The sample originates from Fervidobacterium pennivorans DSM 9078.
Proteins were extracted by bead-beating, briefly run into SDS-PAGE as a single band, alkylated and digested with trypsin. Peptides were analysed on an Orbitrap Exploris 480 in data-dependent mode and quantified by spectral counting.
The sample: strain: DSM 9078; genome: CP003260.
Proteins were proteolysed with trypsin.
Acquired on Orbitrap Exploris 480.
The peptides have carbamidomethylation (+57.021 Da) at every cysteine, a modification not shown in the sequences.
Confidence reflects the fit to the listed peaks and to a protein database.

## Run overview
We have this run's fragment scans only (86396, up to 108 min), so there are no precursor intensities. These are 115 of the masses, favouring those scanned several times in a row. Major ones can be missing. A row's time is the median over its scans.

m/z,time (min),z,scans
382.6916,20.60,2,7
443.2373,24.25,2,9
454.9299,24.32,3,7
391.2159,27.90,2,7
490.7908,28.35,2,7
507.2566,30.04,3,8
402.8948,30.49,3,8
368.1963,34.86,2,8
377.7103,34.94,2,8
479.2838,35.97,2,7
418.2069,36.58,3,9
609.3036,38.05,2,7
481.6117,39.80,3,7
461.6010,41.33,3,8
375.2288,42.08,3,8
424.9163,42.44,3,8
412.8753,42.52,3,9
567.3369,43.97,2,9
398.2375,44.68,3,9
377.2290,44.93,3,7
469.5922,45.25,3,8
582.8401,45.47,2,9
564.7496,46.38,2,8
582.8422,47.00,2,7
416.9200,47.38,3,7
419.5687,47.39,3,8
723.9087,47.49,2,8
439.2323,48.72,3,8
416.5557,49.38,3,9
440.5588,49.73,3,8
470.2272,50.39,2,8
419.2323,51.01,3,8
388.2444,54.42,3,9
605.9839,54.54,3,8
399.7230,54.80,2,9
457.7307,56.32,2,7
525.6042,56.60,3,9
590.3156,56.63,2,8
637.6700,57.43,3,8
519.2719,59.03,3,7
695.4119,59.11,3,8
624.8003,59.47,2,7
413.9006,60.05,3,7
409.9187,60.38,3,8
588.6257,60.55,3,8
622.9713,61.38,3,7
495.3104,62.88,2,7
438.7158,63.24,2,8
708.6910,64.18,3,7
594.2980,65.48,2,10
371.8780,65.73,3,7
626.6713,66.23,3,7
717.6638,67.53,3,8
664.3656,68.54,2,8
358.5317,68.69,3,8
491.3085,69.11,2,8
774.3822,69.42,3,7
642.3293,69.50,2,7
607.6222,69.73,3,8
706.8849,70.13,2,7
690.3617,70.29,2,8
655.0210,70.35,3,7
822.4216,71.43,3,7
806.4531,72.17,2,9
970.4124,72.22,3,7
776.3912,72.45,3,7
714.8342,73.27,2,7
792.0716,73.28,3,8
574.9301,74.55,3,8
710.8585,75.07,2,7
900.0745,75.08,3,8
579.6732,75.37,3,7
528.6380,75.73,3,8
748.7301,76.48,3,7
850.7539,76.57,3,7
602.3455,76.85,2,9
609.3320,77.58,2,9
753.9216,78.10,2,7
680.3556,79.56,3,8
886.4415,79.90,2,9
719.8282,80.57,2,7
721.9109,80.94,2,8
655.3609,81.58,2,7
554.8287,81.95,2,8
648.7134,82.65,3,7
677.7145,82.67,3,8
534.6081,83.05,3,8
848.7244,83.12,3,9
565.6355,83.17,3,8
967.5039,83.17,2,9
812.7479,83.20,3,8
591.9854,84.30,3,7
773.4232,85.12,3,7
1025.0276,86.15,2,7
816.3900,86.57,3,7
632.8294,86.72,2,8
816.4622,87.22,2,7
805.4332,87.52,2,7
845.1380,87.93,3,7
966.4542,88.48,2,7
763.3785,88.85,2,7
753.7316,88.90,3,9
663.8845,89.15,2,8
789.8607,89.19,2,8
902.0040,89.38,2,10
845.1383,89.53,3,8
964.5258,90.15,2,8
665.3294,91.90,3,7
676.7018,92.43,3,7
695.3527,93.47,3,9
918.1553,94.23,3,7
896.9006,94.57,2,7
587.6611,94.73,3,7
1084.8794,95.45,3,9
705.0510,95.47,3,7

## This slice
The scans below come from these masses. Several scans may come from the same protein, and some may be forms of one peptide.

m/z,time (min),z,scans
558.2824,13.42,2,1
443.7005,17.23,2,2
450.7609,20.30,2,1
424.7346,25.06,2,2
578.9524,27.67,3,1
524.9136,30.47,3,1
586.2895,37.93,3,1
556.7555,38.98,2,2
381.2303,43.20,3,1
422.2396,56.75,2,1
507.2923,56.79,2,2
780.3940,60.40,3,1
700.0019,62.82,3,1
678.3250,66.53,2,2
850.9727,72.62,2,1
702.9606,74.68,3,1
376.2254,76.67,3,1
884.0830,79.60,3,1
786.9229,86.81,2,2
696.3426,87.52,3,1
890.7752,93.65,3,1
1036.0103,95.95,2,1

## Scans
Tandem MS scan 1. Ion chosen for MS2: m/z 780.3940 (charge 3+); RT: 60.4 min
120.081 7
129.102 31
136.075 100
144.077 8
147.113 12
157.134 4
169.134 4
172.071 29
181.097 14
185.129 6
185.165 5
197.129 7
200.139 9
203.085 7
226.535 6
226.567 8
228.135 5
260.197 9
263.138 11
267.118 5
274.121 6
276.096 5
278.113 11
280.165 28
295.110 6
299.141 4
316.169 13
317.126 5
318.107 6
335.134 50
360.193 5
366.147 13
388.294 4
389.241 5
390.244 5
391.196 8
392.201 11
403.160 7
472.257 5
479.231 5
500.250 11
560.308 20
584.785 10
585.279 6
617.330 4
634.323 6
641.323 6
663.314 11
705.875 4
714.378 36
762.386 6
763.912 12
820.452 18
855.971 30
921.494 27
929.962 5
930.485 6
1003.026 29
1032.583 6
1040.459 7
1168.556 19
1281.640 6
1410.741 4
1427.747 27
Suggested sequence: NGYYMALVPGDRELNEEKLK (99%)
Fragment matches:
120.081 7 ?
129.102 31 y1-H2O+
136.075 100 Y immonium
144.077 8 a2+
147.113 12 y1+
157.134 4 int. AL-CO
169.134 4 int. VP-CO
172.071 29 b2+
181.097 14 ?
185.129 6 int. AL
185.165 5 ?
197.129 7 int. VP
200.139 9 int. LN-CO
203.085 7 int. MA
226.535 6 ?
226.567 8 ?
228.135 5 int. LN
260.197 9 y2+
263.138 11 ?
267.118 5 int. YM-CO
274.121 6 ?
276.096 5 ?
278.113 11 ?
280.165 28 ?
295.110 6 int. YM
299.141 4 ?
316.169 13 int. MAL
317.126 5 b3-H2O+
318.107 6 b3-NH3+
335.134 50 b3+
360.193 5 ?
366.147 13 int. YMA
388.294 4 y3+
389.241 5 ?
390.244 5 ?
391.196 8 ?
392.201 11 ?
403.160 7 ?
472.257 5 ?
479.231 5 int. YMAL
500.250 11 ?
560.308 20 ?
584.785 10 ?
585.279 6 ?
617.330 4 ?
634.323 6 ?
641.323 6 ?
663.314 11 ?
705.875 4 ?
714.378 36 y12++
762.386 6 ?
763.912 12 y13++
820.452 18 y14++
855.971 30 y15++
921.494 27 y16++
929.962 5 ?
930.485 6 ?
1003.026 29 y17++
1032.583 6 ?
1040.459 7 ?
1168.556 19 ?
1281.640 6 ?
1410.741 4 ?
1427.747 27 y12+

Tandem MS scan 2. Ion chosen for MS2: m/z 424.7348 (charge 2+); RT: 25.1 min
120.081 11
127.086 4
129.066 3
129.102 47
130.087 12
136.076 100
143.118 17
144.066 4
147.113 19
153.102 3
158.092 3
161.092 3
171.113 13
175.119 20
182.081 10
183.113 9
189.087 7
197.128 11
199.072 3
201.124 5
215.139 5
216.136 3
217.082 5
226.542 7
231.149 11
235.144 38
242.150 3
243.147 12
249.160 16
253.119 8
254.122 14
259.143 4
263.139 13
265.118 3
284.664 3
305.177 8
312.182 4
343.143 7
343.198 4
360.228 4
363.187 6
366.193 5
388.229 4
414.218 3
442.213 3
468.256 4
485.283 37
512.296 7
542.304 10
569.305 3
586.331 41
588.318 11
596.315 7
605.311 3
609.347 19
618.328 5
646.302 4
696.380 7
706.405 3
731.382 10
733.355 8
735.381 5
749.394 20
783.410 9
Suggested sequence: VYTPNVR (99%)
Fragment matches:
120.081 11 ?
127.086 4 ?
129.066 3 ?
129.102 47 ?
130.087 12 ?
136.076 100 Y immonium
143.118 17 ?
144.066 4 ?
147.113 19 ?
153.102 3 ?
158.092 3 y1-NH3+
161.092 3 ?
171.113 13 ?
175.119 20 y1+
182.081 10 ?
183.113 9 ?
189.087 7 ?
197.128 11 ?
199.072 3 ?
201.124 5 ?
215.139 5 ?
216.136 3 ?
217.082 5 ?
226.542 7 ?
231.149 11 ?
235.144 38 a2+
242.150 3 ?
243.147 12 y4++
249.160 16 ?
253.119 8 ?
254.122 14 ?
259.143 4 ?
263.139 13 b2+
265.118 3 int. YT
284.664 3 y5-H2O++
305.177 8 ?
312.182 4 ?
343.143 7 ?
343.198 4 ?
360.228 4 ?
363.187 6 ?
366.193 5 y6-H2O++
388.229 4 y3+
414.218 3 ?
442.213 3 ?
468.256 4 y4-NH3+
485.283 37 y4+
512.296 7 ?
542.304 10 ?
569.305 3 y5-NH3+
586.331 41 y5+
588.318 11 ?
596.315 7 ?
605.311 3 ?
609.347 19 ?
618.328 5 ?
646.302 4 ?
696.380 7 ?
706.405 3 ?
731.382 10 y6-H2O+
733.355 8 ?
735.381 5 ?
749.394 20 y6+
783.410 9 ?

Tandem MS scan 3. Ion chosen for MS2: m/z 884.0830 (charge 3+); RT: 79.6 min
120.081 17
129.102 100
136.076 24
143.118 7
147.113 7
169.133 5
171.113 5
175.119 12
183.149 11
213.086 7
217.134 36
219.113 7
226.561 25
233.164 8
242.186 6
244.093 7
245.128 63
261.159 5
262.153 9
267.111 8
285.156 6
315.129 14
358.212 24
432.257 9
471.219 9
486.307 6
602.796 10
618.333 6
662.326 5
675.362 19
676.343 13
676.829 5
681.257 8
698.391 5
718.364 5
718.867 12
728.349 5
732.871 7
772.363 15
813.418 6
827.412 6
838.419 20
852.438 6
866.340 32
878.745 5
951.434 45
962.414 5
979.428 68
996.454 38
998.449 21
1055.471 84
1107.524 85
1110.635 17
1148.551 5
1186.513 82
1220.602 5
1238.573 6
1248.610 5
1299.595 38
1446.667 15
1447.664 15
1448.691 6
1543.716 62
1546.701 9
Suggested sequence: YMDRDGQLKPFIMGCYGWGISR (99%)
Fragment matches:
120.081 17 F immonium
129.102 100 ?
136.076 24 Y immonium
143.118 7 int. GI-CO
147.113 7 ?
169.133 5 ?
171.113 5 int. GI
175.119 12 y1+
183.149 11 ?
213.086 7 ?
217.134 36 ?
219.113 7 ?
226.561 25 ?
233.164 8 int. FI-CO
242.186 6 int. LK
244.093 7 ?
245.128 63 y2-NH3+
261.159 5 int. FI
262.153 9 y2+
267.111 8 ?
285.156 6 ?
315.129 14 ?
358.212 24 y3-NH3+
432.257 9 y4+
471.219 9 ?
486.307 6 int. LKPF
602.796 10 b10++
618.333 6 y5+
662.326 5 ?
675.362 19 y6+
676.343 13 ?
676.829 5 ?
681.257 8 b5+
698.391 5 ?
718.364 5 ?
718.867 12 ?
728.349 5 ?
732.871 7 b12++
772.363 15 y13++
813.418 6 ?
827.412 6 y14-H2O++
838.419 20 y7+
852.438 6 ?
866.340 32 b7+
878.745 5 ?
951.434 45 a8+
962.414 5 b8-NH3+
979.428 68 b8+
996.454 38 ?
998.449 21 y8+
1055.471 84 y9+
1107.524 85 b9+
1110.635 17 ?
1148.551 5 ?
1186.513 82 y10+
1220.602 5 ?
1238.573 6 b21++
1248.610 5 ?
1299.595 38 y11+
1446.667 15 y12+
1447.664 15 y12+ isotope
1448.691 6 ?
1543.716 62 y13+
1546.701 9 ?

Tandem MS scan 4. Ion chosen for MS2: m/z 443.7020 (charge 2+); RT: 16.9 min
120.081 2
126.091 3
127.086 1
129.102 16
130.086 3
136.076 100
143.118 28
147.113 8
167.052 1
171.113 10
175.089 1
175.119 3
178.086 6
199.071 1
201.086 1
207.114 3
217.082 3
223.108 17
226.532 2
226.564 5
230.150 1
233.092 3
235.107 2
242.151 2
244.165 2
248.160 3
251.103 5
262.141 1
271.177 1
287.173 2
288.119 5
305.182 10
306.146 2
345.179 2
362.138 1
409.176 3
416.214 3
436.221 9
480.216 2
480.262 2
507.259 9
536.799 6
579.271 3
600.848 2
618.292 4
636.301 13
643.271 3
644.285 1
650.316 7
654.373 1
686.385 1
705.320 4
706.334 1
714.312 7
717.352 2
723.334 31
Suggested sequence: YSEAMGTK (99%)
Fragment matches:
120.081 2 ?
126.091 3 ?
127.086 1 ?
129.102 16 y1-H2O+
130.086 3 y1-NH3+
136.076 100 Y immonium
143.118 28 ?
147.113 8 y1+
167.052 1 ?
171.113 10 ?
175.089 1 ?
175.119 3 ?
178.086 6 ?
199.071 1 int. SE-H2O
201.086 1 int. EA
207.114 3 ?
217.082 3 int. SE
223.108 17 a2+
226.532 2 ?
226.564 5 ?
230.150 1 y2-H2O+
233.092 3 b2-H2O+
235.107 2 ?
242.151 2 ?
244.165 2 ?
248.160 3 y2+
251.103 5 b2+
262.141 1 ?
271.177 1 ?
287.173 2 y3-H2O+
288.119 5 int. SEA
305.182 10 y3+
306.146 2 ?
345.179 2 ?
362.138 1 b3-H2O+
409.176 3 ?
416.214 3 ?
436.221 9 y4+
480.216 2 ?
480.262 2 ?
507.259 9 y5+
536.799 6 ?
579.271 3 ?
600.848 2 ?
618.292 4 y6-H2O+
636.301 13 y6+
643.271 3 ?
644.285 1 ?
650.316 7 ?
654.373 1 ?
686.385 1 ?
705.320 4 y7-H2O+
706.334 1 ?
714.312 7 ?
717.352 2 ?
723.334 31 y7+
Likely also present: AVAYAM[Oxidation]DK (2+, m/z 442.71): b2+ 171.113, b3+ 242.151, y2+ 262.141, y3+ 409.176, y5+ 643.271, y6+ 714.312

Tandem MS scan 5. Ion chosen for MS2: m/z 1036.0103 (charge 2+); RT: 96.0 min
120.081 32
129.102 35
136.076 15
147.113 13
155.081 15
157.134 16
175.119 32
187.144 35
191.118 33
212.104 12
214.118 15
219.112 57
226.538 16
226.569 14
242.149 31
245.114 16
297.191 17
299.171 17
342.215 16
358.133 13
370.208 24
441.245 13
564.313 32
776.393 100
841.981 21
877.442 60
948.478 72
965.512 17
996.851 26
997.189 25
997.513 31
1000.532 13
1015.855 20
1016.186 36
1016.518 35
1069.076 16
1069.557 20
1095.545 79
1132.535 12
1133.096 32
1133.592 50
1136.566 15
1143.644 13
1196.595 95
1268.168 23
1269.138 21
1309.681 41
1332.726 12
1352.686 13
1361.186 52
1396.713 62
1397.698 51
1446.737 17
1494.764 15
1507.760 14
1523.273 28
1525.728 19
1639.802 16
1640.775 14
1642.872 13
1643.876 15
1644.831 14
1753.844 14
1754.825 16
Suggested sequence: AFVNDQSLTFATPDEIFR (99%)
Fragment matches:
120.081 32 F immonium
129.102 35 ?
136.076 15 ?
147.113 13 ?
155.081 15 ?
157.134 16 ?
175.119 32 y1+
187.144 35 ?
191.118 33 a2+
212.104 12 ?
214.118 15 int. VN
219.112 57 b2+
226.538 16 ?
226.569 14 ?
242.149 31 ?
245.114 16 ?
297.191 17 ?
299.171 17 ?
342.215 16 ?
358.133 13 int. NDQ
370.208 24 ?
441.245 13 ?
564.313 32 y4+
776.393 100 y6+
841.981 21 ?
877.442 60 y7+
948.478 72 y8+
965.512 17 ?
996.851 26 ?
997.189 25 ?
997.513 31 ?
1000.532 13 ?
1015.855 20 ?
1016.186 36 ?
1016.518 35 ?
1069.076 16 ?
1069.557 20 ?
1095.545 79 y9+
1132.535 12 ?
1133.096 32 ?
1133.592 50 ?
1136.566 15 ?
1143.644 13 ?
1196.595 95 y10+
1268.168 23 ?
1269.138 21 ?
1309.681 41 y11+
1332.726 12 ?
1352.686 13 ?
1361.186 52 ?
1396.713 62 y12+
1397.698 51 ?
1446.737 17 ?
1494.764 15 ?
1507.760 14 ?
1523.273 28 ?
1525.728 19 ?
1639.802 16 y14+
1640.775 14 ?
1642.872 13 ?
1643.876 15 ?
1644.831 14 ?
1753.844 14 y15+
1754.825 16 ?

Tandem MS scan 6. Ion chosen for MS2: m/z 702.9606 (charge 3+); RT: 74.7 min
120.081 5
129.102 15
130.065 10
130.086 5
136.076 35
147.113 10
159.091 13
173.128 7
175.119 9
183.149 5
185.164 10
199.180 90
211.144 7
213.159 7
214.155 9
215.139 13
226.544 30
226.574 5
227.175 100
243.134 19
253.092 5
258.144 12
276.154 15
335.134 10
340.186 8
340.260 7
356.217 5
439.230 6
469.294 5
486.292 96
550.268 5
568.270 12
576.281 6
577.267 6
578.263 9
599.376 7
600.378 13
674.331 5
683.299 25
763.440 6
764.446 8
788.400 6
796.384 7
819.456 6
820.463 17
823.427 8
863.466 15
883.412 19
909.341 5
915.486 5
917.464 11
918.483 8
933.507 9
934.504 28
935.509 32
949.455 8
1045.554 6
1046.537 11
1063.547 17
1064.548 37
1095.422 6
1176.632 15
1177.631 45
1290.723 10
Suggested sequence: DGYSFHDSWESLDETYR (90%)
Fragment matches:
120.081 5 F immonium
129.102 15 ?
130.065 10 ?
130.086 5 ?
136.076 35 Y immonium
147.113 10 ?
159.091 13 W immonium
173.128 7 ?
175.119 9 y1+
183.149 5 ?
185.164 10 ?
199.180 90 ?
211.144 7 ?
213.159 7 ?
214.155 9 ?
215.139 13 ?
226.544 30 ?
226.574 5 ?
227.175 100 ?
243.134 19 ?
253.092 5 ?
258.144 12 ?
276.154 15 ?
335.134 10 ?
340.186 8 ?
340.260 7 ?
356.217 5 ?
439.230 6 y3+
469.294 5 ?
486.292 96 ?
550.268 5 y4-H2O+
568.270 12 y4+
576.281 6 ?
577.267 6 ?
578.263 9 ?
599.376 7 ?
600.378 13 ?
674.331 5 ?
683.299 25 y5+
763.440 6 ?
764.446 8 ?
788.400 6 ?
796.384 7 y6+
819.456 6 ?
820.463 17 ?
823.427 8 ?
863.466 15 ?
883.412 19 y7+
909.341 5 b8+
915.486 5 ?
917.464 11 ?
918.483 8 ?
933.507 9 ?
934.504 28 ?
935.509 32 ?
949.455 8 ?
1045.554 6 ?
1046.537 11 ?
1063.547 17 ?
1064.548 37 ?
1095.422 6 b9+
1176.632 15 ?
1177.631 45 ?
1290.723 10 ?
Likely also present: ILLENGYIPIEK (2+, m/z 701.40): y1+ 147.113, b2+ 227.175, y2+ 276.154, b3+ 340.260, y4+ 486.292, y5+ 599.376, y7+ 819.456, y8+ 933.507

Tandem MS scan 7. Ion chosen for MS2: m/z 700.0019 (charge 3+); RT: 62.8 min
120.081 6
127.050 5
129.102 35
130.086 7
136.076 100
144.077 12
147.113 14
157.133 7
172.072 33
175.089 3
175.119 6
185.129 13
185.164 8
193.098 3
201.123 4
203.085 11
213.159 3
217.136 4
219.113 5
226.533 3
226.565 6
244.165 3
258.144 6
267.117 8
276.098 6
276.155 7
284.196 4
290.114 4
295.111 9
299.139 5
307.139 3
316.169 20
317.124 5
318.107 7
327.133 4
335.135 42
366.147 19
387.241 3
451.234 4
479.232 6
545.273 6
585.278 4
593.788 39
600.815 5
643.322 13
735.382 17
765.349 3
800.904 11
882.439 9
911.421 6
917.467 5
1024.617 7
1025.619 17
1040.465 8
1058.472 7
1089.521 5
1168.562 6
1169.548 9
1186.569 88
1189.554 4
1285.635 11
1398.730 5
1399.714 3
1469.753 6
Compared with scan 1, the neutral mass is about 241.18 Da lighter. Recurring here: that scan's b2+, b3+ and y1+. Shifted by that mass, divided by the ion's charge: scan 1's y12+ to 1186.569 (y10+ here), y12++ to 593.788 (y10++ here), y13++ to 643.322 (y11++ here), y15++ to 735.382 (y13++ here), y16++ to 800.904 (y14++ here).
Suggested sequence: NGYYMALVPGDRELNEEK (99%)
Fragment matches:
120.081 6 ?
127.050 5 ?
129.102 35 y1-H2O+
130.086 7 y1-NH3+
136.076 100 Y immonium
144.077 12 a2+
147.113 14 y1+
157.133 7 int. AL-CO
172.072 33 b2+
175.089 3 int. MA-CO
175.119 6 ?
185.129 13 int. AL
185.164 8 int. LV-CO
193.098 3 ?
201.123 4 ?
203.085 11 int. MA
213.159 3 int. LV
217.136 4 ?
219.113 5 ?
226.533 3 ?
226.565 6 ?
244.165 3 ?
258.144 6 y2-H2O+
267.117 8 int. YM-CO
276.098 6 ?
276.155 7 y2+
284.196 4 int. ALV
290.114 4 ?
295.111 9 int. YM
299.139 5 int. YY-CO
307.139 3 a3+
316.169 20 int. MAL
317.124 5 b3-H2O+
318.107 7 b3-NH3+
327.133 4 int. YY
335.135 42 b3+
366.147 19 int. YMA
387.241 3 ?
451.234 4 ?
479.232 6 int. YMAL
545.273 6 ?
585.278 4 y10-NH3++
593.788 39 y10++
600.815 5 ?
643.322 13 y11++
735.382 17 y13++
765.349 3 ?
800.904 11 y14++
882.439 9 y15++
911.421 6 ?
917.467 5 y7+
1024.617 7 ?
1025.619 17 ?
1040.465 8 ?
1058.472 7 ?
1089.521 5 y9+
1168.562 6 y10-H2O+
1169.548 9 y10-NH3+
1186.569 88 y10+
1189.554 4 ?
1285.635 11 y11+
1398.730 5 y12+
1399.714 3 ?
1469.753 6 y13+

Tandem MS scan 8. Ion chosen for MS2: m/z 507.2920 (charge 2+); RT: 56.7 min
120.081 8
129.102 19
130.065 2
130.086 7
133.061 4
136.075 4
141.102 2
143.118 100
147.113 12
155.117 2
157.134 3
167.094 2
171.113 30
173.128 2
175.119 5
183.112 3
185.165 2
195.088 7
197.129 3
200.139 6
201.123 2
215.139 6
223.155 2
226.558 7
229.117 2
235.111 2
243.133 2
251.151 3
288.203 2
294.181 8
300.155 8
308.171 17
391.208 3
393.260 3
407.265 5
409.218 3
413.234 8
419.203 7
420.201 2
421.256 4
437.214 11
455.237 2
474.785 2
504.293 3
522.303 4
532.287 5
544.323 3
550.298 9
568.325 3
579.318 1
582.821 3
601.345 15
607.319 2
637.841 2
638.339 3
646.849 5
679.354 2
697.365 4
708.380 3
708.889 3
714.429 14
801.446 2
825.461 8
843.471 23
Suggested sequence: GIELGHIFK (99%)
Fragment matches:
120.081 8 F immonium
129.102 19 y1-H2O+
130.065 2 ?
130.086 7 y1-NH3+
133.061 4 ?
136.075 4 ?
141.102 2 ?
143.118 100 a2+
147.113 12 y1+
155.117 2 ?
157.134 3 ?
167.094 2 int. GH-CO
171.113 30 b2+
173.128 2 ?
175.119 5 ?
183.112 3 ?
185.165 2 ?
195.088 7 int. GH
197.129 3 ?
200.139 6 ?
201.123 2 ?
215.139 6 int. IE-CO
223.155 2 int. HI-CO
226.558 7 ?
229.117 2 ?
235.111 2 ?
243.133 2 int. IE
251.151 3 int. HI
288.203 2 ?
294.181 8 y2+
300.155 8 b3+
308.171 17 int. LGH
391.208 3 ?
393.260 3 ?
407.265 5 y3+
409.218 3 ?
413.234 8 ?
419.203 7 ?
420.201 2 ?
421.256 4 int. LGHI
437.214 11 int. ELGH
455.237 2 int. GHIF
474.785 2 ?
504.293 3 ?
522.303 4 ?
532.287 5 ?
544.323 3 y4+
550.298 9 ?
568.325 3 ?
579.318 1 ?
582.821 3 ?
601.345 15 y5+
607.319 2 b6+
637.841 2 ?
638.339 3 ?
646.849 5 ?
679.354 2 ?
697.365 4 ?
708.380 3 ?
708.889 3 ?
714.429 14 y6+
801.446 2 ?
825.461 8 y7-H2O+
843.471 23 y7+

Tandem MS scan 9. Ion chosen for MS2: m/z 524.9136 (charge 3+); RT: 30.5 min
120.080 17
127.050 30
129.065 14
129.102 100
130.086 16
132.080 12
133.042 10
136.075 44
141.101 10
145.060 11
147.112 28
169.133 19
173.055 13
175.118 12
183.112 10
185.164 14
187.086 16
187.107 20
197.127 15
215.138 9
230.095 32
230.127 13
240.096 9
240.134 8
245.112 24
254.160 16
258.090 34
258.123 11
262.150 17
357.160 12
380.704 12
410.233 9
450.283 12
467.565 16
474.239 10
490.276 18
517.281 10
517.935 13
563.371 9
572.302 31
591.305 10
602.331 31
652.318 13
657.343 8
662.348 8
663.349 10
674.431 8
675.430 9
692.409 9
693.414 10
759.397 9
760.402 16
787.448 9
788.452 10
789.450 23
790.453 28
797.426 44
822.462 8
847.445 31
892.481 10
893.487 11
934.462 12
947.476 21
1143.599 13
Suggested sequence: GDPCPVCGKPLNMK (99%)
Fragment matches:
120.080 17 ?
127.050 30 ?
129.065 14 ?
129.102 100 y1-H2O+
130.086 16 y1-NH3+
132.080 12 ?
133.042 10 C(cam) immonium
136.075 44 ?
141.101 10 ?
145.060 11 a2+
147.112 28 y1+
169.133 19 ?
173.055 13 b2+
175.118 12 ?
183.112 10 ?
185.164 14 ?
187.086 16 ?
187.107 20 ?
197.127 15 ?
215.138 9 ?
230.095 32 ?
230.127 13 ?
240.096 9 ?
240.134 8 ?
245.112 24 ?
254.160 16 ?
258.090 34 ?
258.123 11 ?
262.150 17 ?
357.160 12 ?
380.704 12 ?
410.233 9 ?
450.283 12 ?
467.565 16 y12+++
474.239 10 y8++
490.276 18 ?
517.281 10 ?
517.935 13 ?
563.371 9 ?
572.302 31 y10++
591.305 10 ?
602.331 31 y5+
652.318 13 y11++
657.343 8 ?
662.348 8 ?
663.349 10 ?
674.431 8 ?
675.430 9 ?
692.409 9 ?
693.414 10 ?
759.397 9 ?
760.402 16 ?
787.448 9 y7+
788.452 10 ?
789.450 23 ?
790.453 28 ?
797.426 44 ?
822.462 8 ?
847.445 31 ?
892.481 10 ?
893.487 11 ?
934.462 12 ?
947.476 21 y8+
1143.599 13 y10+

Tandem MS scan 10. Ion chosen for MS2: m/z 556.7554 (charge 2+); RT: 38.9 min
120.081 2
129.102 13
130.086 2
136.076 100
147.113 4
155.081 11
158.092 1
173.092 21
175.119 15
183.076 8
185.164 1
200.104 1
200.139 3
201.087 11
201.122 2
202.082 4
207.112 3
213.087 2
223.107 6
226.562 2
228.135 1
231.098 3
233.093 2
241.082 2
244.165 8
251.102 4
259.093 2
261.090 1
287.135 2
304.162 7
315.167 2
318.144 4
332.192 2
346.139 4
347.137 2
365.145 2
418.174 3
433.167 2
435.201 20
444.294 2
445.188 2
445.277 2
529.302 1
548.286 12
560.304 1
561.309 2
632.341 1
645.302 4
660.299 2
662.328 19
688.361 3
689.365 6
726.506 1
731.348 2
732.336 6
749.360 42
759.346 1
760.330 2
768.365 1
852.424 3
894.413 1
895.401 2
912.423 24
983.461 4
Suggested sequence: EAYSNIMER (99%)
Fragment matches:
120.081 2 ?
129.102 13 ?
130.086 2 ?
136.076 100 Y immonium
147.113 4 ?
155.081 11 ?
158.092 1 y1-NH3+
173.092 21 a2+
175.119 15 y1+
183.076 8 b2-H2O+
185.164 1 ?
200.104 1 ?
200.139 3 int. NI-CO
201.087 11 b2+
201.122 2 ?
202.082 4 int. SN
207.112 3 ?
213.087 2 ?
223.107 6 int. YS-CO
226.562 2 ?
228.135 1 int. NI
231.098 3 ?
233.093 2 int. ME-CO
241.082 2 ?
244.165 8 ?
251.102 4 int. YS
259.093 2 ?
261.090 1 int. ME
287.135 2 y2-NH3+
304.162 7 y2+
315.167 2 int. SNI
318.144 4 ?
332.192 2 ?
346.139 4 b3-H2O+
347.137 2 int. YSN-H2O
365.145 2 int. YSN
418.174 3 y3-NH3+
433.167 2 b4-H2O+
435.201 20 y3+
444.294 2 ?
445.188 2 ?
445.277 2 ?
529.302 1 ?
548.286 12 y4+
560.304 1 ?
561.309 2 ?
632.341 1 ?
645.302 4 y5-NH3+
660.299 2 b6-H2O+
662.328 19 y5+
688.361 3 ?
689.365 6 ?
726.506 1 ?
731.348 2 y6-H2O+
732.336 6 y6-NH3+
749.360 42 y6+
759.346 1 ?
760.330 2 ?
768.365 1 ?
852.424 3 ?
894.413 1 y7-H2O+
895.401 2 y7-NH3+
912.423 24 y7+
983.461 4 y8+

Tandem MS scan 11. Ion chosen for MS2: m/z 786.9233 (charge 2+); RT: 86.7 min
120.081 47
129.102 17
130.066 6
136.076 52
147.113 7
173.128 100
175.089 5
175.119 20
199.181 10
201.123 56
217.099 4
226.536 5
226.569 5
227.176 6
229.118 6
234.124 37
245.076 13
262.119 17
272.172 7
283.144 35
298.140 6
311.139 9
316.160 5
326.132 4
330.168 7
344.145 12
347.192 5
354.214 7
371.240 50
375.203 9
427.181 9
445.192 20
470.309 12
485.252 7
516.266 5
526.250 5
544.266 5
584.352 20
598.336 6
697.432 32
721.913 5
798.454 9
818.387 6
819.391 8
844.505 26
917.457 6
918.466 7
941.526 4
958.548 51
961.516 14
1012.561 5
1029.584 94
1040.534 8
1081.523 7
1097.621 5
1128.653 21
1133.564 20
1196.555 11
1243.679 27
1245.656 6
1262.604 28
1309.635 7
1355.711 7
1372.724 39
Suggested sequence: TVEDVANFLNVPVR (99%)
Fragment matches:
120.081 47 F immonium
129.102 17 ?
130.066 6 ?
136.076 52 ?
147.113 7 ?
173.128 100 a2+
175.089 5 ?
175.119 20 y1+
199.181 10 ?
201.123 56 b2+
217.099 4 ?
226.536 5 ?
226.569 5 ?
227.176 6 ?
229.118 6 int. VE
234.124 37 int. NF-CO
245.076 13 int. ED
262.119 17 int. NF
272.172 7 ?
283.144 35 ?
298.140 6 ?
311.139 9 ?
316.160 5 ?
326.132 4 int. VED-H2O
330.168 7 b3+
344.145 12 int. VED
347.192 5 ?
354.214 7 y3-NH3+
371.240 50 y3+
375.203 9 int. NFL
427.181 9 b4-H2O+
445.192 20 b4+
470.309 12 y4+
485.252 7 ?
516.266 5 a5+
526.250 5 b5-H2O+
544.266 5 b5+
584.352 20 y5+
598.336 6 ?
697.432 32 y6+
721.913 5 ?
798.454 9 ?
818.387 6 ?
819.391 8 ?
844.505 26 y7+
917.457 6 ?
918.466 7 ?
941.526 4 y8-NH3+
958.548 51 y8+
961.516 14 ?
1012.561 5 y9-NH3+
1029.584 94 y9+
1040.534 8 ?
1081.523 7 ?
1097.621 5 ?
1128.653 21 y10+
1133.564 20 ?
1196.555 11 ?
1243.679 27 y11+
1245.656 6 ?
1262.604 28 ?
1309.635 7 ?
1355.711 7 ?
1372.724 39 y12+
Likely also present: YFEGDYTVIYFR (2+, m/z 786.87): b2+ 311.139, y3+ 485.252, y4+ 598.336, y6+ 798.454, y7+ 961.516, y9+ 1133.564, y10+ 1262.604

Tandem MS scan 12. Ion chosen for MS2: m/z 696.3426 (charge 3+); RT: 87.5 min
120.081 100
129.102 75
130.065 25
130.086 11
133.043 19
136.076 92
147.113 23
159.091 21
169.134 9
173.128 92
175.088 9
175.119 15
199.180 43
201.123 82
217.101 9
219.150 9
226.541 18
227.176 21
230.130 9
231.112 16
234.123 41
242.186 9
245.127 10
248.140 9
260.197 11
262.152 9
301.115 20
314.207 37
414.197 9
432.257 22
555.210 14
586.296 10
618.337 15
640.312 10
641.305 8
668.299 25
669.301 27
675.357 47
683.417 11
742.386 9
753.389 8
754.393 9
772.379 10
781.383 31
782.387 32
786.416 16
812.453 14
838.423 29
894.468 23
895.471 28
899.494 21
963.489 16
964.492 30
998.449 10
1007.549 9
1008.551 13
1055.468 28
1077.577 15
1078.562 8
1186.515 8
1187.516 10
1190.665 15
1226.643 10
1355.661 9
Suggested sequence: DGQLKPFIMGCYGWGISR at M+2 (99%)
Fragment matches:
120.081 100 F immonium
129.102 75 ?
130.065 25 ?
130.086 11 ?
133.043 19 C(cam) immonium
136.076 92 Y immonium
147.113 23 ?
159.091 21 W immonium
169.134 9 ?
173.128 92 ?
175.088 9 ?
175.119 15 y1+
199.180 43 ?
201.123 82 ?
217.101 9 ?
219.150 9 ?
226.541 18 ?
227.176 21 ?
230.130 9 ?
231.112 16 ?
234.123 41 ?
242.186 9 ?
245.127 10 y2-NH3+
248.140 9 ?
260.197 11 ?
262.152 9 y2+
301.115 20 b3+
314.207 37 ?
414.197 9 b4+
432.257 22 y4+
555.210 14 ?
586.296 10 ?
618.337 15 y5+
640.312 10 ?
641.305 8 y11-H2O++
668.299 25 ?
669.301 27 ?
675.357 47 y6+
683.417 11 ?
742.386 9 ?
753.389 8 ?
754.393 9 ?
772.379 10 ?
781.383 31 ?
782.387 32 ?
786.416 16 b7+
812.453 14 ?
838.423 29 y7+
894.468 23 ?
895.471 28 ?
899.494 21 b8+
963.489 16 ?
964.492 30 ?
998.449 10 y8+
1007.549 9 ?
1008.551 13 ?
1055.468 28 y9+
1077.577 15 ?
1078.562 8 ?
1186.515 8 y10+
1187.516 10 y10+ isotope
1190.665 15 ?
1226.643 10 ?
1355.661 9 ?

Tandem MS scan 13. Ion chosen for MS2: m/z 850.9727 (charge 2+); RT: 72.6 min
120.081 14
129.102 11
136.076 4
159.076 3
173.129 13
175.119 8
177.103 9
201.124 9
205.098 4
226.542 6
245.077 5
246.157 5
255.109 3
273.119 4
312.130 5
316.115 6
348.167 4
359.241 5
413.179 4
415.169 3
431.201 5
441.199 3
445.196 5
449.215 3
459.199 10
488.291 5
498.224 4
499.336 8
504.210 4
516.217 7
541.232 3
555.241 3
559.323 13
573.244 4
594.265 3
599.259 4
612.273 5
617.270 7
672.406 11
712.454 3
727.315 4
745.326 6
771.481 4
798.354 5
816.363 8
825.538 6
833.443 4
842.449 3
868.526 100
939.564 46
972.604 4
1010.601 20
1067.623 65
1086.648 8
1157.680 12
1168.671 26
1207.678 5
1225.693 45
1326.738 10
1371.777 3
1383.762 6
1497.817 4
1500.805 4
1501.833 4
Compared with scan 11, the neutral mass is about 128.10 Da heavier. The peaks in common include scan 11's b2+ and b4+. Shifted by that mass: that scan's y3+ to 499.336 (y4+ here), y5+ to 712.454 (y6+ here), y6+ to 825.538 (y7+ here), y7+ to 972.604 (y8+ here), y8+ to 1086.648 (y9+ here).
Suggested sequence: TVEDVANFLNVPVRK (90%)
Fragment matches:
120.081 14 F immonium
129.102 11 y1-H2O+
136.076 4 ?
159.076 3 ?
173.129 13 a2+
175.119 8 ?
177.103 9 ?
201.124 9 b2+
205.098 4 ?
226.542 6 ?
245.077 5 ?
246.157 5 ?
255.109 3 ?
273.119 4 ?
312.130 5 ?
316.115 6 ?
348.167 4 ?
359.241 5 ?
413.179 4 ?
415.169 3 ?
431.201 5 ?
441.199 3 ?
445.196 5 b4+
449.215 3 ?
459.199 10 ?
488.291 5 ?
498.224 4 ?
499.336 8 y4+
504.210 4 ?
516.217 7 ?
541.232 3 ?
555.241 3 ?
559.323 13 ?
573.244 4 ?
594.265 3 ?
599.259 4 ?
612.273 5 ?
617.270 7 ?
672.406 11 ?
712.454 3 y6+
727.315 4 ?
745.326 6 ?
771.481 4 ?
798.354 5 ?
816.363 8 ?
825.538 6 y7+
833.443 4 ?
842.449 3 precursor-NH3++
868.526 100 ?
939.564 46 ?
972.604 4 y8+
1010.601 20 ?
1067.623 65 ?
1086.648 8 y9+
1157.680 12 y10+
1168.671 26 ?
1207.678 5 ?
1225.693 45 ?
1326.738 10 ?
1371.777 3 y12+
1383.762 6 ?
1497.817 4 ?
1500.805 4 y13+
1501.833 4 ?

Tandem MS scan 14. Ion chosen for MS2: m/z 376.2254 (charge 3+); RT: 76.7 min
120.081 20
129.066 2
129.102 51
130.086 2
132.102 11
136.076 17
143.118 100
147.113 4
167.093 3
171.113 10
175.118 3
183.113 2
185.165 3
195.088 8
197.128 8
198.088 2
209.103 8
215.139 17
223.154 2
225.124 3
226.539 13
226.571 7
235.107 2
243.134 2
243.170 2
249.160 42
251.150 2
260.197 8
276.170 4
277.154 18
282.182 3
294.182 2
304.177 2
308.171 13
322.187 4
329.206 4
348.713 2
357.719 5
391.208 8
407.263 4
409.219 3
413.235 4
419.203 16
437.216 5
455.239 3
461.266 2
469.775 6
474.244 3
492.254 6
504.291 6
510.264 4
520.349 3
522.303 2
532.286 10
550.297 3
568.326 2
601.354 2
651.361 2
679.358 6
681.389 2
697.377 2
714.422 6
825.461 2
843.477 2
Against scan 8, the neutral mass is about 113.08 Da heavier. The peaks in common include that scan's b2+. Shifted by that mass: scan 8's b3+ to 413.235 (b4+ here), y1+ to 260.197 (y2+ here), y2+ to 407.263 (y3+ here), y3+ to 520.349 (y4+ here), y5+ to 714.422 (y6+ here).
Suggested sequence: GIELGHIFKL (95%)
Fragment matches:
120.081 20 F immonium
129.066 2 ?
129.102 51 ?
130.086 2 ?
132.102 11 y1+
136.076 17 ?
143.118 100 a2+
147.113 4 ?
167.093 3 ?
171.113 10 b2+
175.118 3 ?
183.113 2 ?
185.165 3 ?
195.088 8 ?
197.128 8 ?
198.088 2 ?
209.103 8 ?
215.139 17 ?
223.154 2 ?
225.124 3 ?
226.539 13 ?
226.571 7 ?
235.107 2 ?
243.134 2 ?
243.170 2 y2-NH3+
249.160 42 ?
251.150 2 ?
260.197 8 y2+
276.170 4 ?
277.154 18 ?
282.182 3 ?
294.182 2 ?
304.177 2 ?
308.171 13 int. LGH
322.187 4 ?
329.206 4 y5++
348.713 2 ?
357.719 5 y6++
391.208 8 ?
407.263 4 y3+
409.219 3 ?
413.235 4 b4+
419.203 16 ?
437.216 5 int. ELGH
455.239 3 int. GHIF
461.266 2 ?
469.775 6 y8-H2O++
474.244 3 ?
492.254 6 ?
504.291 6 ?
510.264 4 ?
520.349 3 y4+
522.303 2 ?
532.286 10 ?
550.297 3 ?
568.326 2 ?
601.354 2 ?
651.361 2 ?
679.358 6 ?
681.389 2 ?
697.377 2 ?
714.422 6 y6+
825.461 2 ?
843.477 2 ?

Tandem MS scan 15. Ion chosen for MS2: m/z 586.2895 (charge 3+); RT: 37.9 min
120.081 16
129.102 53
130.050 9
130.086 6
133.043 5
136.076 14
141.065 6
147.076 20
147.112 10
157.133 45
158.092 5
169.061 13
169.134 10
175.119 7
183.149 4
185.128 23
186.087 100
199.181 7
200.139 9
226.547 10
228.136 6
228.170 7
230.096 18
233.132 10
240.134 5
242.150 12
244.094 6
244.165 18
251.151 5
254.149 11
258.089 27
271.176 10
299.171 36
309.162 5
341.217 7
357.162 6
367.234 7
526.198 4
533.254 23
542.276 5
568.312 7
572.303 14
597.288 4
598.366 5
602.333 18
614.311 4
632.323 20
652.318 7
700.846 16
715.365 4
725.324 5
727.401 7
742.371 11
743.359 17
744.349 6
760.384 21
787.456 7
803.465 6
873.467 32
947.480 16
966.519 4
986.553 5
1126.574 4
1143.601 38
Against scan 9, the neutral mass is about 184.13 Da heavier. Shared peaks include that scan's y1+, y5+, y7+, y8+, y10+, y10++ and y11++.
Suggested sequence: IAGDPCPVCGKPLNMK (99%)
Fragment matches:
120.081 16 ?
129.102 53 y1-H2O+
130.050 9 ?
130.086 6 y1-NH3+
133.043 5 C(cam) immonium
136.076 14 ?
141.065 6 ?
147.076 20 ?
147.112 10 y1+
157.133 45 a2+
158.092 5 ?
169.061 13 ?
169.134 10 ?
175.119 7 ?
183.149 4 ?
185.128 23 b2+
186.087 100 ?
199.181 7 ?
200.139 9 ?
226.547 10 ?
228.136 6 ?
228.170 7 ?
230.096 18 ?
233.132 10 ?
240.134 5 ?
242.150 12 b3+
244.094 6 int. AGD
244.165 18 ?
251.151 5 ?
254.149 11 ?
258.089 27 ?
271.176 10 ?
299.171 36 ?
309.162 5 ?
341.217 7 ?
357.162 6 int. CPV
367.234 7 ?
526.198 4 ?
533.254 23 ?
542.276 5 int. PVCGK
568.312 7 ?
572.303 14 y10++
597.288 4 ?
598.366 5 ?
602.333 18 y5+
614.311 4 ?
632.323 20 ?
652.318 7 y11++
700.846 16 y12++
715.365 4 ?
725.324 5 ?
727.401 7 ?
742.371 11 ?
743.359 17 ?
744.349 6 ?
760.384 21 ?
787.456 7 y7+
803.465 6 ?
873.467 32 ?
947.480 16 y8+
966.519 4 ?
986.553 5 ?
1126.574 4 y10-NH3+
1143.601 38 y10+

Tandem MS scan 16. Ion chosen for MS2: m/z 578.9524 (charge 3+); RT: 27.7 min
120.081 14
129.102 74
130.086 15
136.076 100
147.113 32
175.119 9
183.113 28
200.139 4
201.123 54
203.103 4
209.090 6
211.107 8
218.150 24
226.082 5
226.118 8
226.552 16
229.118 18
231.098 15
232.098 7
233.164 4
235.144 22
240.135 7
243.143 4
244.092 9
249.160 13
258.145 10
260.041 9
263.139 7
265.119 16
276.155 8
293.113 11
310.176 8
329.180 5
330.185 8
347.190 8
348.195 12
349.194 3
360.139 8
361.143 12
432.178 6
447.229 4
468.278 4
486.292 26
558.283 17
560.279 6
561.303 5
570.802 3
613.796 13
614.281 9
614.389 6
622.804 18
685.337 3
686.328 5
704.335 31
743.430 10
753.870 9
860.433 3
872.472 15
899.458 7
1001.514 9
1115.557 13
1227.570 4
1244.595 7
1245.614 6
Suggested sequence: EVVYENEEEKPIEK (99%)
Fragment matches:
120.081 14 ?
129.102 74 y1-H2O+
130.086 15 y1-NH3+
136.076 100 Y immonium
147.113 32 y1+
175.119 9 ?
183.113 28 ?
200.139 4 ?
201.123 54 a2+
203.103 4 ?
209.090 6 ?
211.107 8 b2-H2O+
218.150 24 ?
226.082 5 int. EN-H2O
226.118 8 ?
226.552 16 ?
229.118 18 b2+
231.098 15 ?
232.098 7 ?
233.164 4 ?
235.144 22 int. VY-CO
240.135 7 ?
243.143 4 ?
244.092 9 int. EN
249.160 13 ?
258.145 10 y2-H2O+
260.041 9 ?
263.139 7 int. VY
265.119 16 int. YE-CO
276.155 8 y2+
293.113 11 int. YE
310.176 8 b3-H2O+
329.180 5 ?
330.185 8 ?
347.190 8 ?
348.195 12 ?
349.194 3 ?
360.139 8 ?
361.143 12 ?
432.178 6 ?
447.229 4 ?
468.278 4 y4-H2O+
486.292 26 y4+
558.283 17 y9++
560.279 6 ?
561.303 5 ?
570.802 3 ?
613.796 13 y10-H2O++
614.281 9 ?
614.389 6 y5+
622.804 18 y10++
685.337 3 ?
686.328 5 ?
704.335 31 y11++
743.430 10 y6+
753.870 9 y12++
860.433 3 ?
872.472 15 y7+
899.458 7 ?
1001.514 9 y8+
1115.557 13 y9+
1227.570 4 y10-NH3+
1244.595 7 y10+
1245.614 6 ?

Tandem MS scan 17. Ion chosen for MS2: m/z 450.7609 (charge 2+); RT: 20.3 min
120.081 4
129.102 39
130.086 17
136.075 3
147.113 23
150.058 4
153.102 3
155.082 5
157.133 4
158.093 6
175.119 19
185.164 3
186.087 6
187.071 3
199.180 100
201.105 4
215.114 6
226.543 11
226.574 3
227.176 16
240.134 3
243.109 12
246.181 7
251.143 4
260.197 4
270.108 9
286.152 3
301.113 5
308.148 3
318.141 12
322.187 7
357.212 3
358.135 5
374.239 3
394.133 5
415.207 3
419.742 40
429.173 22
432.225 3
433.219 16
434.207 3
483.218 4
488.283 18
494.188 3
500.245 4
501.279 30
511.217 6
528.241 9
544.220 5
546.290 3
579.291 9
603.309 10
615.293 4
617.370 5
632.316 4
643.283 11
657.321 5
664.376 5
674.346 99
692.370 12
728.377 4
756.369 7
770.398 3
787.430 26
Suggested sequence: IIADNQVK (99%)
Fragment matches:
120.081 4 ?
129.102 39 y1-H2O+
130.086 17 y1-NH3+
136.075 3 ?
147.113 23 y1+
150.058 4 ?
153.102 3 ?
155.082 5 ?
157.133 4 ?
158.093 6 ?
175.119 19 ?
185.164 3 ?
186.087 6 ?
187.071 3 int. AD
199.180 100 a2+
201.105 4 ?
215.114 6 int. NQ-CO
226.543 11 ?
226.574 3 ?
227.176 16 b2+
240.134 3 ?
243.109 12 int. NQ
246.181 7 y2+
251.143 4 ?
260.197 4 ?
270.108 9 ?
286.152 3 ?
301.113 5 int. ADN
308.148 3 ?
318.141 12 ?
322.187 7 ?
357.212 3 y3-NH3+
358.135 5 int. DNQ
374.239 3 y3+
394.133 5 ?
415.207 3 ?
419.742 40 ?
429.173 22 int. ADNQ
432.225 3 ?
433.219 16 ?
434.207 3 ?
483.218 4 ?
488.283 18 y4+
494.188 3 ?
500.245 4 ?
501.279 30 ?
511.217 6 ?
528.241 9 ?
544.220 5 ?
546.290 3 ?
579.291 9 ?
603.309 10 y5+
615.293 4 ?
617.370 5 ?
632.316 4 ?
643.283 11 ?
657.321 5 y6-NH3+
664.376 5 ?
674.346 99 y6+
692.370 12 ?
728.377 4 ?
756.369 7 ?
770.398 3 y7-NH3+
787.430 26 y7+

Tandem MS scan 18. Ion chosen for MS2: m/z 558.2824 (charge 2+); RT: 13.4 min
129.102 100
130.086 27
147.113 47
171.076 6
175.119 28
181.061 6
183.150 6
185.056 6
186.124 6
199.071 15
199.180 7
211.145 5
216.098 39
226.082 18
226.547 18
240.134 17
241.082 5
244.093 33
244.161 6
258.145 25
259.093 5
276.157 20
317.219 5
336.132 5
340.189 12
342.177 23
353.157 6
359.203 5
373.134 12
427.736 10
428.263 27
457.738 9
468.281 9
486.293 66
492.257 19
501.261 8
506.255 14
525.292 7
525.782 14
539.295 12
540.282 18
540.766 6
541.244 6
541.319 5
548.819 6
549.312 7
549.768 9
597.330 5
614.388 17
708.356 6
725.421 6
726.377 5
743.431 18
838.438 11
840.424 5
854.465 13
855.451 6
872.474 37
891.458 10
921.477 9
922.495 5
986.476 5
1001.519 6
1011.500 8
Against scan 16, this peptide measures about 619.29 Da lighter. Shared peaks include scan 16's y1+, y2+, y4+, y5+, y6+, y7+ and y8+.
Suggested sequence: NEEEKPIEK (99%)
Fragment matches:
129.102 100 y1-H2O+
130.086 27 y1-NH3+
147.113 47 y1+
171.076 6 ?
175.119 28 ?
181.061 6 ?
183.150 6 int. PI-CO
185.056 6 ?
186.124 6 ?
199.071 15 ?
199.180 7 ?
211.145 5 int. PI
216.098 39 a2+
226.082 18 b2-H2O+
226.547 18 ?
240.134 17 ?
241.082 5 int. EE-H2O
244.093 33 b2+
244.161 6 ?
258.145 25 y2-H2O+
259.093 5 int. EE
276.157 20 y2+
317.219 5 ?
336.132 5 ?
340.189 12 int. PIE
342.177 23 ?
353.157 6 ?
359.203 5 ?
373.134 12 b3+
427.736 10 y7-H2O++
428.263 27 ?
457.738 9 ?
468.281 9 y4-H2O+
486.293 66 y4+
492.257 19 y8-H2O++
501.261 8 y8++
506.255 14 ?
525.292 7 ?
525.782 14 ?
539.295 12 ?
540.282 18 ?
540.766 6 ?
541.244 6 ?
541.319 5 ?
548.819 6 ?
549.312 7 ?
549.768 9 precursor-NH3++
597.330 5 ?
614.388 17 y5+
708.356 6 ?
725.421 6 y6-H2O+
726.377 5 ?
743.431 18 y6+
838.438 11 ?
840.424 5 ?
854.465 13 y7-H2O+
855.451 6 y7-NH3+
872.474 37 y7+
891.458 10 ?
921.477 9 ?
922.495 5 ?
986.476 5 ?
1001.519 6 y8+
1011.500 8 ?

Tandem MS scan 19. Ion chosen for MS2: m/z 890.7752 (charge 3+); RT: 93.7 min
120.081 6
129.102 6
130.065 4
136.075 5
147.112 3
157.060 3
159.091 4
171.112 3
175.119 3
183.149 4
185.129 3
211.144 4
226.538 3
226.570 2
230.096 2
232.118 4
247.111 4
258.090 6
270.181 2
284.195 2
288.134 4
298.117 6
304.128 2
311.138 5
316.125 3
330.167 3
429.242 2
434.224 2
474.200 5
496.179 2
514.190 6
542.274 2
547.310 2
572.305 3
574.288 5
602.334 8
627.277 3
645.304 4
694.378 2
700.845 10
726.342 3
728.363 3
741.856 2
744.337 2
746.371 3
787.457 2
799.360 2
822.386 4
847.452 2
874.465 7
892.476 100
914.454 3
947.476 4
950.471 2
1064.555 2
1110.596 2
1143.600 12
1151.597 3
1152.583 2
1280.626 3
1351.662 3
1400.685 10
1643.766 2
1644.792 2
Compared with scan 15, this peptide measures about 913.46 Da heavier. Recurring here: scan 15's y1+, y5+, y7+, y8+, y10+, y10++ and y12++.
Suggested sequence: EWTDLVVAIAGDPCPVCGKPLNMK (90%)
Fragment matches:
120.081 6 ?
129.102 6 y1-H2O+
130.065 4 ?
136.075 5 ?
147.112 3 y1+
157.060 3 ?
159.091 4 W immonium
171.112 3 ?
175.119 3 ?
183.149 4 ?
185.129 3 ?
211.144 4 ?
226.538 3 ?
226.570 2 ?
230.096 2 ?
232.118 4 ?
247.111 4 ?
258.090 6 ?
270.181 2 int. VVA
284.195 2 int. VAI
288.134 4 a2+
298.117 6 b2-H2O+
304.128 2 ?
311.138 5 ?
316.125 3 b2+
330.167 3 int. TDL
429.242 2 ?
434.224 2 ?
474.200 5 ?
496.179 2 ?
514.190 6 b4-H2O+
542.274 2 int. PVCGK
547.310 2 ?
572.305 3 y10++
574.288 5 ?
602.334 8 y5+
627.277 3 b5-H2O+
645.304 4 ?
694.378 2 ?
700.845 10 y12++
726.342 3 b6-H2O+
728.363 3 ?
741.856 2 ?
744.337 2 ?
746.371 3 ?
787.457 2 y7+
799.360 2 ?
822.386 4 y15++
847.452 2 ?
874.465 7 ?
892.476 100 ?
914.454 3 b8+
947.476 4 y8+
950.471 2 ?
1064.555 2 ?
1110.596 2 ?
1143.600 12 y10+
1151.597 3 ?
1152.583 2 ?
1280.626 3 ?
1351.662 3 ?
1400.685 10 y12+
1643.766 2 y15+
1644.792 2 ?

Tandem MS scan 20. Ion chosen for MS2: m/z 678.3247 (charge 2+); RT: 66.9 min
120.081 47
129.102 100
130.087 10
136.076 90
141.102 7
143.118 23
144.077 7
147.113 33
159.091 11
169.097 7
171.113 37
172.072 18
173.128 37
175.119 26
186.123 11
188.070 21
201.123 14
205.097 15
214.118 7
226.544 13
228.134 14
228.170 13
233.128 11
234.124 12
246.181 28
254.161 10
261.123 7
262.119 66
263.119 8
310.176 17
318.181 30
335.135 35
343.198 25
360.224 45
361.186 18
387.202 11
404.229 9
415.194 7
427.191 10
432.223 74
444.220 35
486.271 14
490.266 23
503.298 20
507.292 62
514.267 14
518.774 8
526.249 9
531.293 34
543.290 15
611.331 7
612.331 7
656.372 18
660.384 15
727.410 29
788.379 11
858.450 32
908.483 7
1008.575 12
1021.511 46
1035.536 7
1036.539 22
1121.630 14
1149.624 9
Compared with scan 7, the neutral mass is about 742.35 Da lighter. Recurring here: scan 7's b2+ and b3+. Shifted by that mass: scan 7's y7+ to 175.119 (y1+ here), y10+ to 444.220 (y4+ here), y11+ to 543.290 (y5+ here), y12+ to 656.372 (y6+ here), y13+ to 727.410 (y7+ here).
Suggested sequence: NGYYMALVPGDR (99%)
Fragment matches:
120.081 47 ?
129.102 100 ?
130.087 10 ?
136.076 90 Y immonium
141.102 7 ?
143.118 23 ?
144.077 7 a2+
147.113 33 ?
159.091 11 ?
169.097 7 ?
171.113 37 ?
172.072 18 b2+
173.128 37 ?
175.119 26 y1+
186.123 11 ?
188.070 21 ?
201.123 14 ?
205.097 15 ?
214.118 7 ?
226.544 13 ?
228.134 14 ?
228.170 13 ?
233.128 11 ?
234.124 12 ?
246.181 28 ?
254.161 10 ?
261.123 7 ?
262.119 66 ?
263.119 8 ?
310.176 17 ?
318.181 30 ?
335.135 35 b3+
343.198 25 ?
360.224 45 ?
361.186 18 ?
387.202 11 ?
404.229 9 ?
415.194 7 ?
427.191 10 y4-NH3+
432.223 74 ?
444.220 35 y4+
486.271 14 ?
490.266 23 ?
503.298 20 ?
507.292 62 ?
514.267 14 ?
518.774 8 ?
526.249 9 ?
531.293 34 ?
543.290 15 y5+
611.331 7 ?
612.331 7 ?
656.372 18 y6+
660.384 15 ?
727.410 29 y7+
788.379 11 ?
858.450 32 y8+
908.483 7 ?
1008.575 12 ?
1021.511 46 y9+
1035.536 7 ?
1036.539 22 ?
1121.630 14 ?
1149.624 9 ?

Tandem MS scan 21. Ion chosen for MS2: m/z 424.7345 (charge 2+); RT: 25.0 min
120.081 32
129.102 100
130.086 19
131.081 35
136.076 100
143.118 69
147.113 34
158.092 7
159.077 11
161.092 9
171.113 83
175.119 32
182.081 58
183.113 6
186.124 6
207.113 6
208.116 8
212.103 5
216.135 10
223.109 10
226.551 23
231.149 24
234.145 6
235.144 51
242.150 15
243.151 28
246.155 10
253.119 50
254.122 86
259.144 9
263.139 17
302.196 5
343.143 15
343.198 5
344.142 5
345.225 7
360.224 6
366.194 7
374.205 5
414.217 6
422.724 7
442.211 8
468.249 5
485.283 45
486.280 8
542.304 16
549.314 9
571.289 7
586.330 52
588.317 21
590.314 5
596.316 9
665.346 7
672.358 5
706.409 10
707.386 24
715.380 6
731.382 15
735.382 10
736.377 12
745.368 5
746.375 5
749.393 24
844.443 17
Same precursor as scan 2 and at about the same time. Shared peaks include scan 2's b2+, y1+, y4+, y5+ and y6+.
Suggested sequence: VYTPNVR (98%)
Fragment matches:
120.081 32 ?
129.102 100 ?
130.086 19 ?
131.081 35 ?
136.076 100 Y immonium
143.118 69 ?
147.113 34 ?
158.092 7 y1-NH3+
159.077 11 ?
161.092 9 ?
171.113 83 ?
175.119 32 y1+
182.081 58 ?
183.113 6 ?
186.124 6 ?
207.113 6 ?
208.116 8 ?
212.103 5 ?
216.135 10 ?
223.109 10 ?
226.551 23 ?
231.149 24 ?
234.145 6 ?
235.144 51 a2+
242.150 15 ?
243.151 28 ?
246.155 10 ?
253.119 50 ?
254.122 86 ?
259.144 9 ?
263.139 17 b2+
302.196 5 ?
343.143 15 ?
343.198 5 ?
344.142 5 ?
345.225 7 ?
360.224 6 ?
366.194 7 y6-H2O++
374.205 5 ?
414.217 6 ?
422.724 7 ?
442.211 8 ?
468.249 5 ?
485.283 45 y4+
486.280 8 ?
542.304 16 ?
549.314 9 ?
571.289 7 ?
586.330 52 y5+
588.317 21 ?
590.314 5 ?
596.316 9 ?
665.346 7 ?
672.358 5 ?
706.409 10 ?
707.386 24 ?
715.380 6 ?
731.382 15 y6-H2O+
735.382 10 ?
736.377 12 ?
745.368 5 ?
746.375 5 ?
749.393 24 y6+
844.443 17 ?

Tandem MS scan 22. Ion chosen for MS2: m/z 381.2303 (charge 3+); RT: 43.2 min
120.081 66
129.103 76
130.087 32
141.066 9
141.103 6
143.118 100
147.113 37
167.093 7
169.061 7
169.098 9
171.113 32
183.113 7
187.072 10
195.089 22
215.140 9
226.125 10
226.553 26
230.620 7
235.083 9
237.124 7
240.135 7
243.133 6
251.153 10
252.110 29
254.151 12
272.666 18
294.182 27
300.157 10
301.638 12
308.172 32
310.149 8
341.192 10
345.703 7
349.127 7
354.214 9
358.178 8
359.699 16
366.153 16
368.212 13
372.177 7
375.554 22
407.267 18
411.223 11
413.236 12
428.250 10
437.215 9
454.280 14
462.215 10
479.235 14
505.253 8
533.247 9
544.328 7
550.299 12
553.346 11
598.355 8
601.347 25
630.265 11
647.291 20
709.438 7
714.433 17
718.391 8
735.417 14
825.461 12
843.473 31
Against scan 8, this peptide measures about 128.10 Da heavier. Shared peaks include scan 8's y1+, y2+, y3+, y4+, y5+, y6+ and y7+. Shifted by that mass: that scan's b3+ to 428.250 (b4+ here), b6+ to 735.417 (b7+ here).
Suggested sequence: KGIELGHIFK (99%)
Fragment matches:
120.081 66 F immonium
129.103 76 y1-H2O+
130.087 32 y1-NH3+
141.066 9 ?
141.103 6 b3-H2O++
143.118 100 ?
147.113 37 y1+
167.093 7 ?
169.061 7 ?
169.098 9 b2-NH3+
171.113 32 ?
183.113 7 ?
187.072 10 ?
195.089 22 ?
215.140 9 ?
226.125 10 ?
226.553 26 ?
230.620 7 ?
235.083 9 ?
237.124 7 ?
240.135 7 ?
243.133 6 ?
251.153 10 ?
252.110 29 ?
254.151 12 ?
272.666 18 y4++
294.182 27 y2+
300.157 10 int. GIE
301.638 12 ?
308.172 32 int. LGH
310.149 8 ?
341.192 10 ?
345.703 7 ?
349.127 7 ?
354.214 9 ?
358.178 8 ?
359.699 16 b7-NH3++
366.153 16 ?
368.212 13 b7++
372.177 7 ?
375.554 22 precursor-NH3+++
407.267 18 y3+
411.223 11 b4-NH3+
413.236 12 y7-H2O++
428.250 10 b4+
437.215 9 int. ELGH
454.280 14 ?
462.215 10 ?
479.235 14 ?
505.253 8 ?
533.247 9 ?
544.328 7 y4+
550.299 12 ?
553.346 11 ?
598.355 8 b6+
601.347 25 y5+
630.265 11 ?
647.291 20 ?
709.438 7 ?
714.433 17 y6+
718.391 8 b7-NH3+
735.417 14 b7+
825.461 12 y7-H2O+
843.473 31 y7+
Likely also present: FGEVGVVIGHK (3+, m/z 381.22): y3+ 341.192, y4+ 454.280, y5+ 553.346, y7+ 709.438

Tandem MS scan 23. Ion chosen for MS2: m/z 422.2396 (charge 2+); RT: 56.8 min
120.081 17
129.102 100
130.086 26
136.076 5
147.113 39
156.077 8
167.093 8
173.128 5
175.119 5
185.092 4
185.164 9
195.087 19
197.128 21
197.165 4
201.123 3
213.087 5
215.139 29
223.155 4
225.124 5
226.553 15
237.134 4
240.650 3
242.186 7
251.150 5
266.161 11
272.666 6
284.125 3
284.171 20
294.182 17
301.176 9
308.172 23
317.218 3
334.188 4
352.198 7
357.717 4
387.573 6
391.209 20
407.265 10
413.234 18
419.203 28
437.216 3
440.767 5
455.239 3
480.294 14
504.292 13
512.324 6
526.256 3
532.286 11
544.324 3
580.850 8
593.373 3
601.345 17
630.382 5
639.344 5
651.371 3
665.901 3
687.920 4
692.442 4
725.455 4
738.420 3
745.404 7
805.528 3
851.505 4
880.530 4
Compared with scan 8, the neutral mass is about 170.10 Da lighter. The peaks in common include that scan's y1+, y2+, y3+, y4+ and y5+. Moved by the same mass: scan 8's b6+ to 437.216 (b4+ here).
Suggested sequence: ELGHIFK (99%)
Fragment matches:
120.081 17 F immonium
129.102 100 y1-H2O+
130.086 26 y1-NH3+
136.076 5 ?
147.113 39 y1+
156.077 8 ?
167.093 8 ?
173.128 5 ?
175.119 5 ?
185.092 4 ?
185.164 9 ?
195.087 19 ?
197.128 21 ?
197.165 4 ?
201.123 3 ?
213.087 5 ?
215.139 29 a2+
223.155 4 ?
225.124 5 b2-H2O+
226.553 15 ?
237.134 4 ?
240.650 3 ?
242.186 7 ?
251.150 5 ?
266.161 11 ?
272.666 6 y4++
284.125 3 ?
284.171 20 ?
294.182 17 y2+
301.176 9 y5++
308.172 23 int. LGH
317.218 3 ?
334.188 4 ?
352.198 7 ?
357.717 4 y6++
387.573 6 ?
391.209 20 ?
407.265 10 y3+
413.234 18 precursor-H2O++
419.203 28 b4-H2O+
437.216 3 b4+
440.767 5 ?
455.239 3 int. GHIF
480.294 14 ?
504.292 13 ?
512.324 6 ?
526.256 3 ?
532.286 11 b5-H2O+
544.324 3 y4+
580.850 8 ?
593.373 3 ?
601.345 17 y5+
630.382 5 ?
639.344 5 ?
651.371 3 ?
665.901 3 ?
687.920 4 ?
692.442 4 ?
725.455 4 ?
738.420 3 ?
745.404 7 ?
805.528 3 ?
851.505 4 ?
880.530 4 ?

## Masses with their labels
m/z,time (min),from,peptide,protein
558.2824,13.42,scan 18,NEEEKPIEK,proS
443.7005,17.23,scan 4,YSEAMGTK,proS
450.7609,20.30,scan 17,IIADNQVK,proS
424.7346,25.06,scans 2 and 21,VYTPNVR,proS
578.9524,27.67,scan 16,EVVYENEEEKPIEK,proS
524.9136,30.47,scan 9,GDPCPVCGKPLNMK,proS
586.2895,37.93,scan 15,IAGDPCPVCGKPLNMK,proS
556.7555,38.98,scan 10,EAYSNIMER,proS
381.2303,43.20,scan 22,KGIELGHIFK,proS
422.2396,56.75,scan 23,ELGHIFK,proS
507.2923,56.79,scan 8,GIELGHIFK,proS
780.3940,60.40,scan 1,NGYYMALVPGDRELNEEKLK,proS
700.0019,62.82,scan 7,NGYYMALVPGDRELNEEK,proS
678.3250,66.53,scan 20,NGYYMALVPGDR,proS
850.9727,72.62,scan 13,TVEDVANFLNVPVRK,proS
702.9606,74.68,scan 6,DGYSFHDSWESLDETYR,proS
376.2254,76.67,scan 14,GIELGHIFKL,proS
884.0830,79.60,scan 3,YMDRDGQLKPFIMGCYGWGISR,proS
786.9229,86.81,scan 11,TVEDVANFLNVPVR,proS
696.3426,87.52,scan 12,DGQLKPFIMGCYGWGISR at M+2,proS
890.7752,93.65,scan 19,EWTDLVVAIAGDPCPVCGKPLNMK,proS
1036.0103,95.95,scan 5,AFVNDQSLTFATPDEIFR,proS

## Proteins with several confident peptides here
- Scans 1, 2, 3, 4, 5, 6, 7, 8, 9, 10, 11, 12, 13, 14, 15, 16, 17, 18, 19, 20, 21, 22 and 23: 22 peptides of Proline--tRNA ligase (proS, H9UAR4). These scans cover residues 159-175, 179-187, 240-275, 286-323, 342-349, 378-412 and 416-445 of its 572 residues.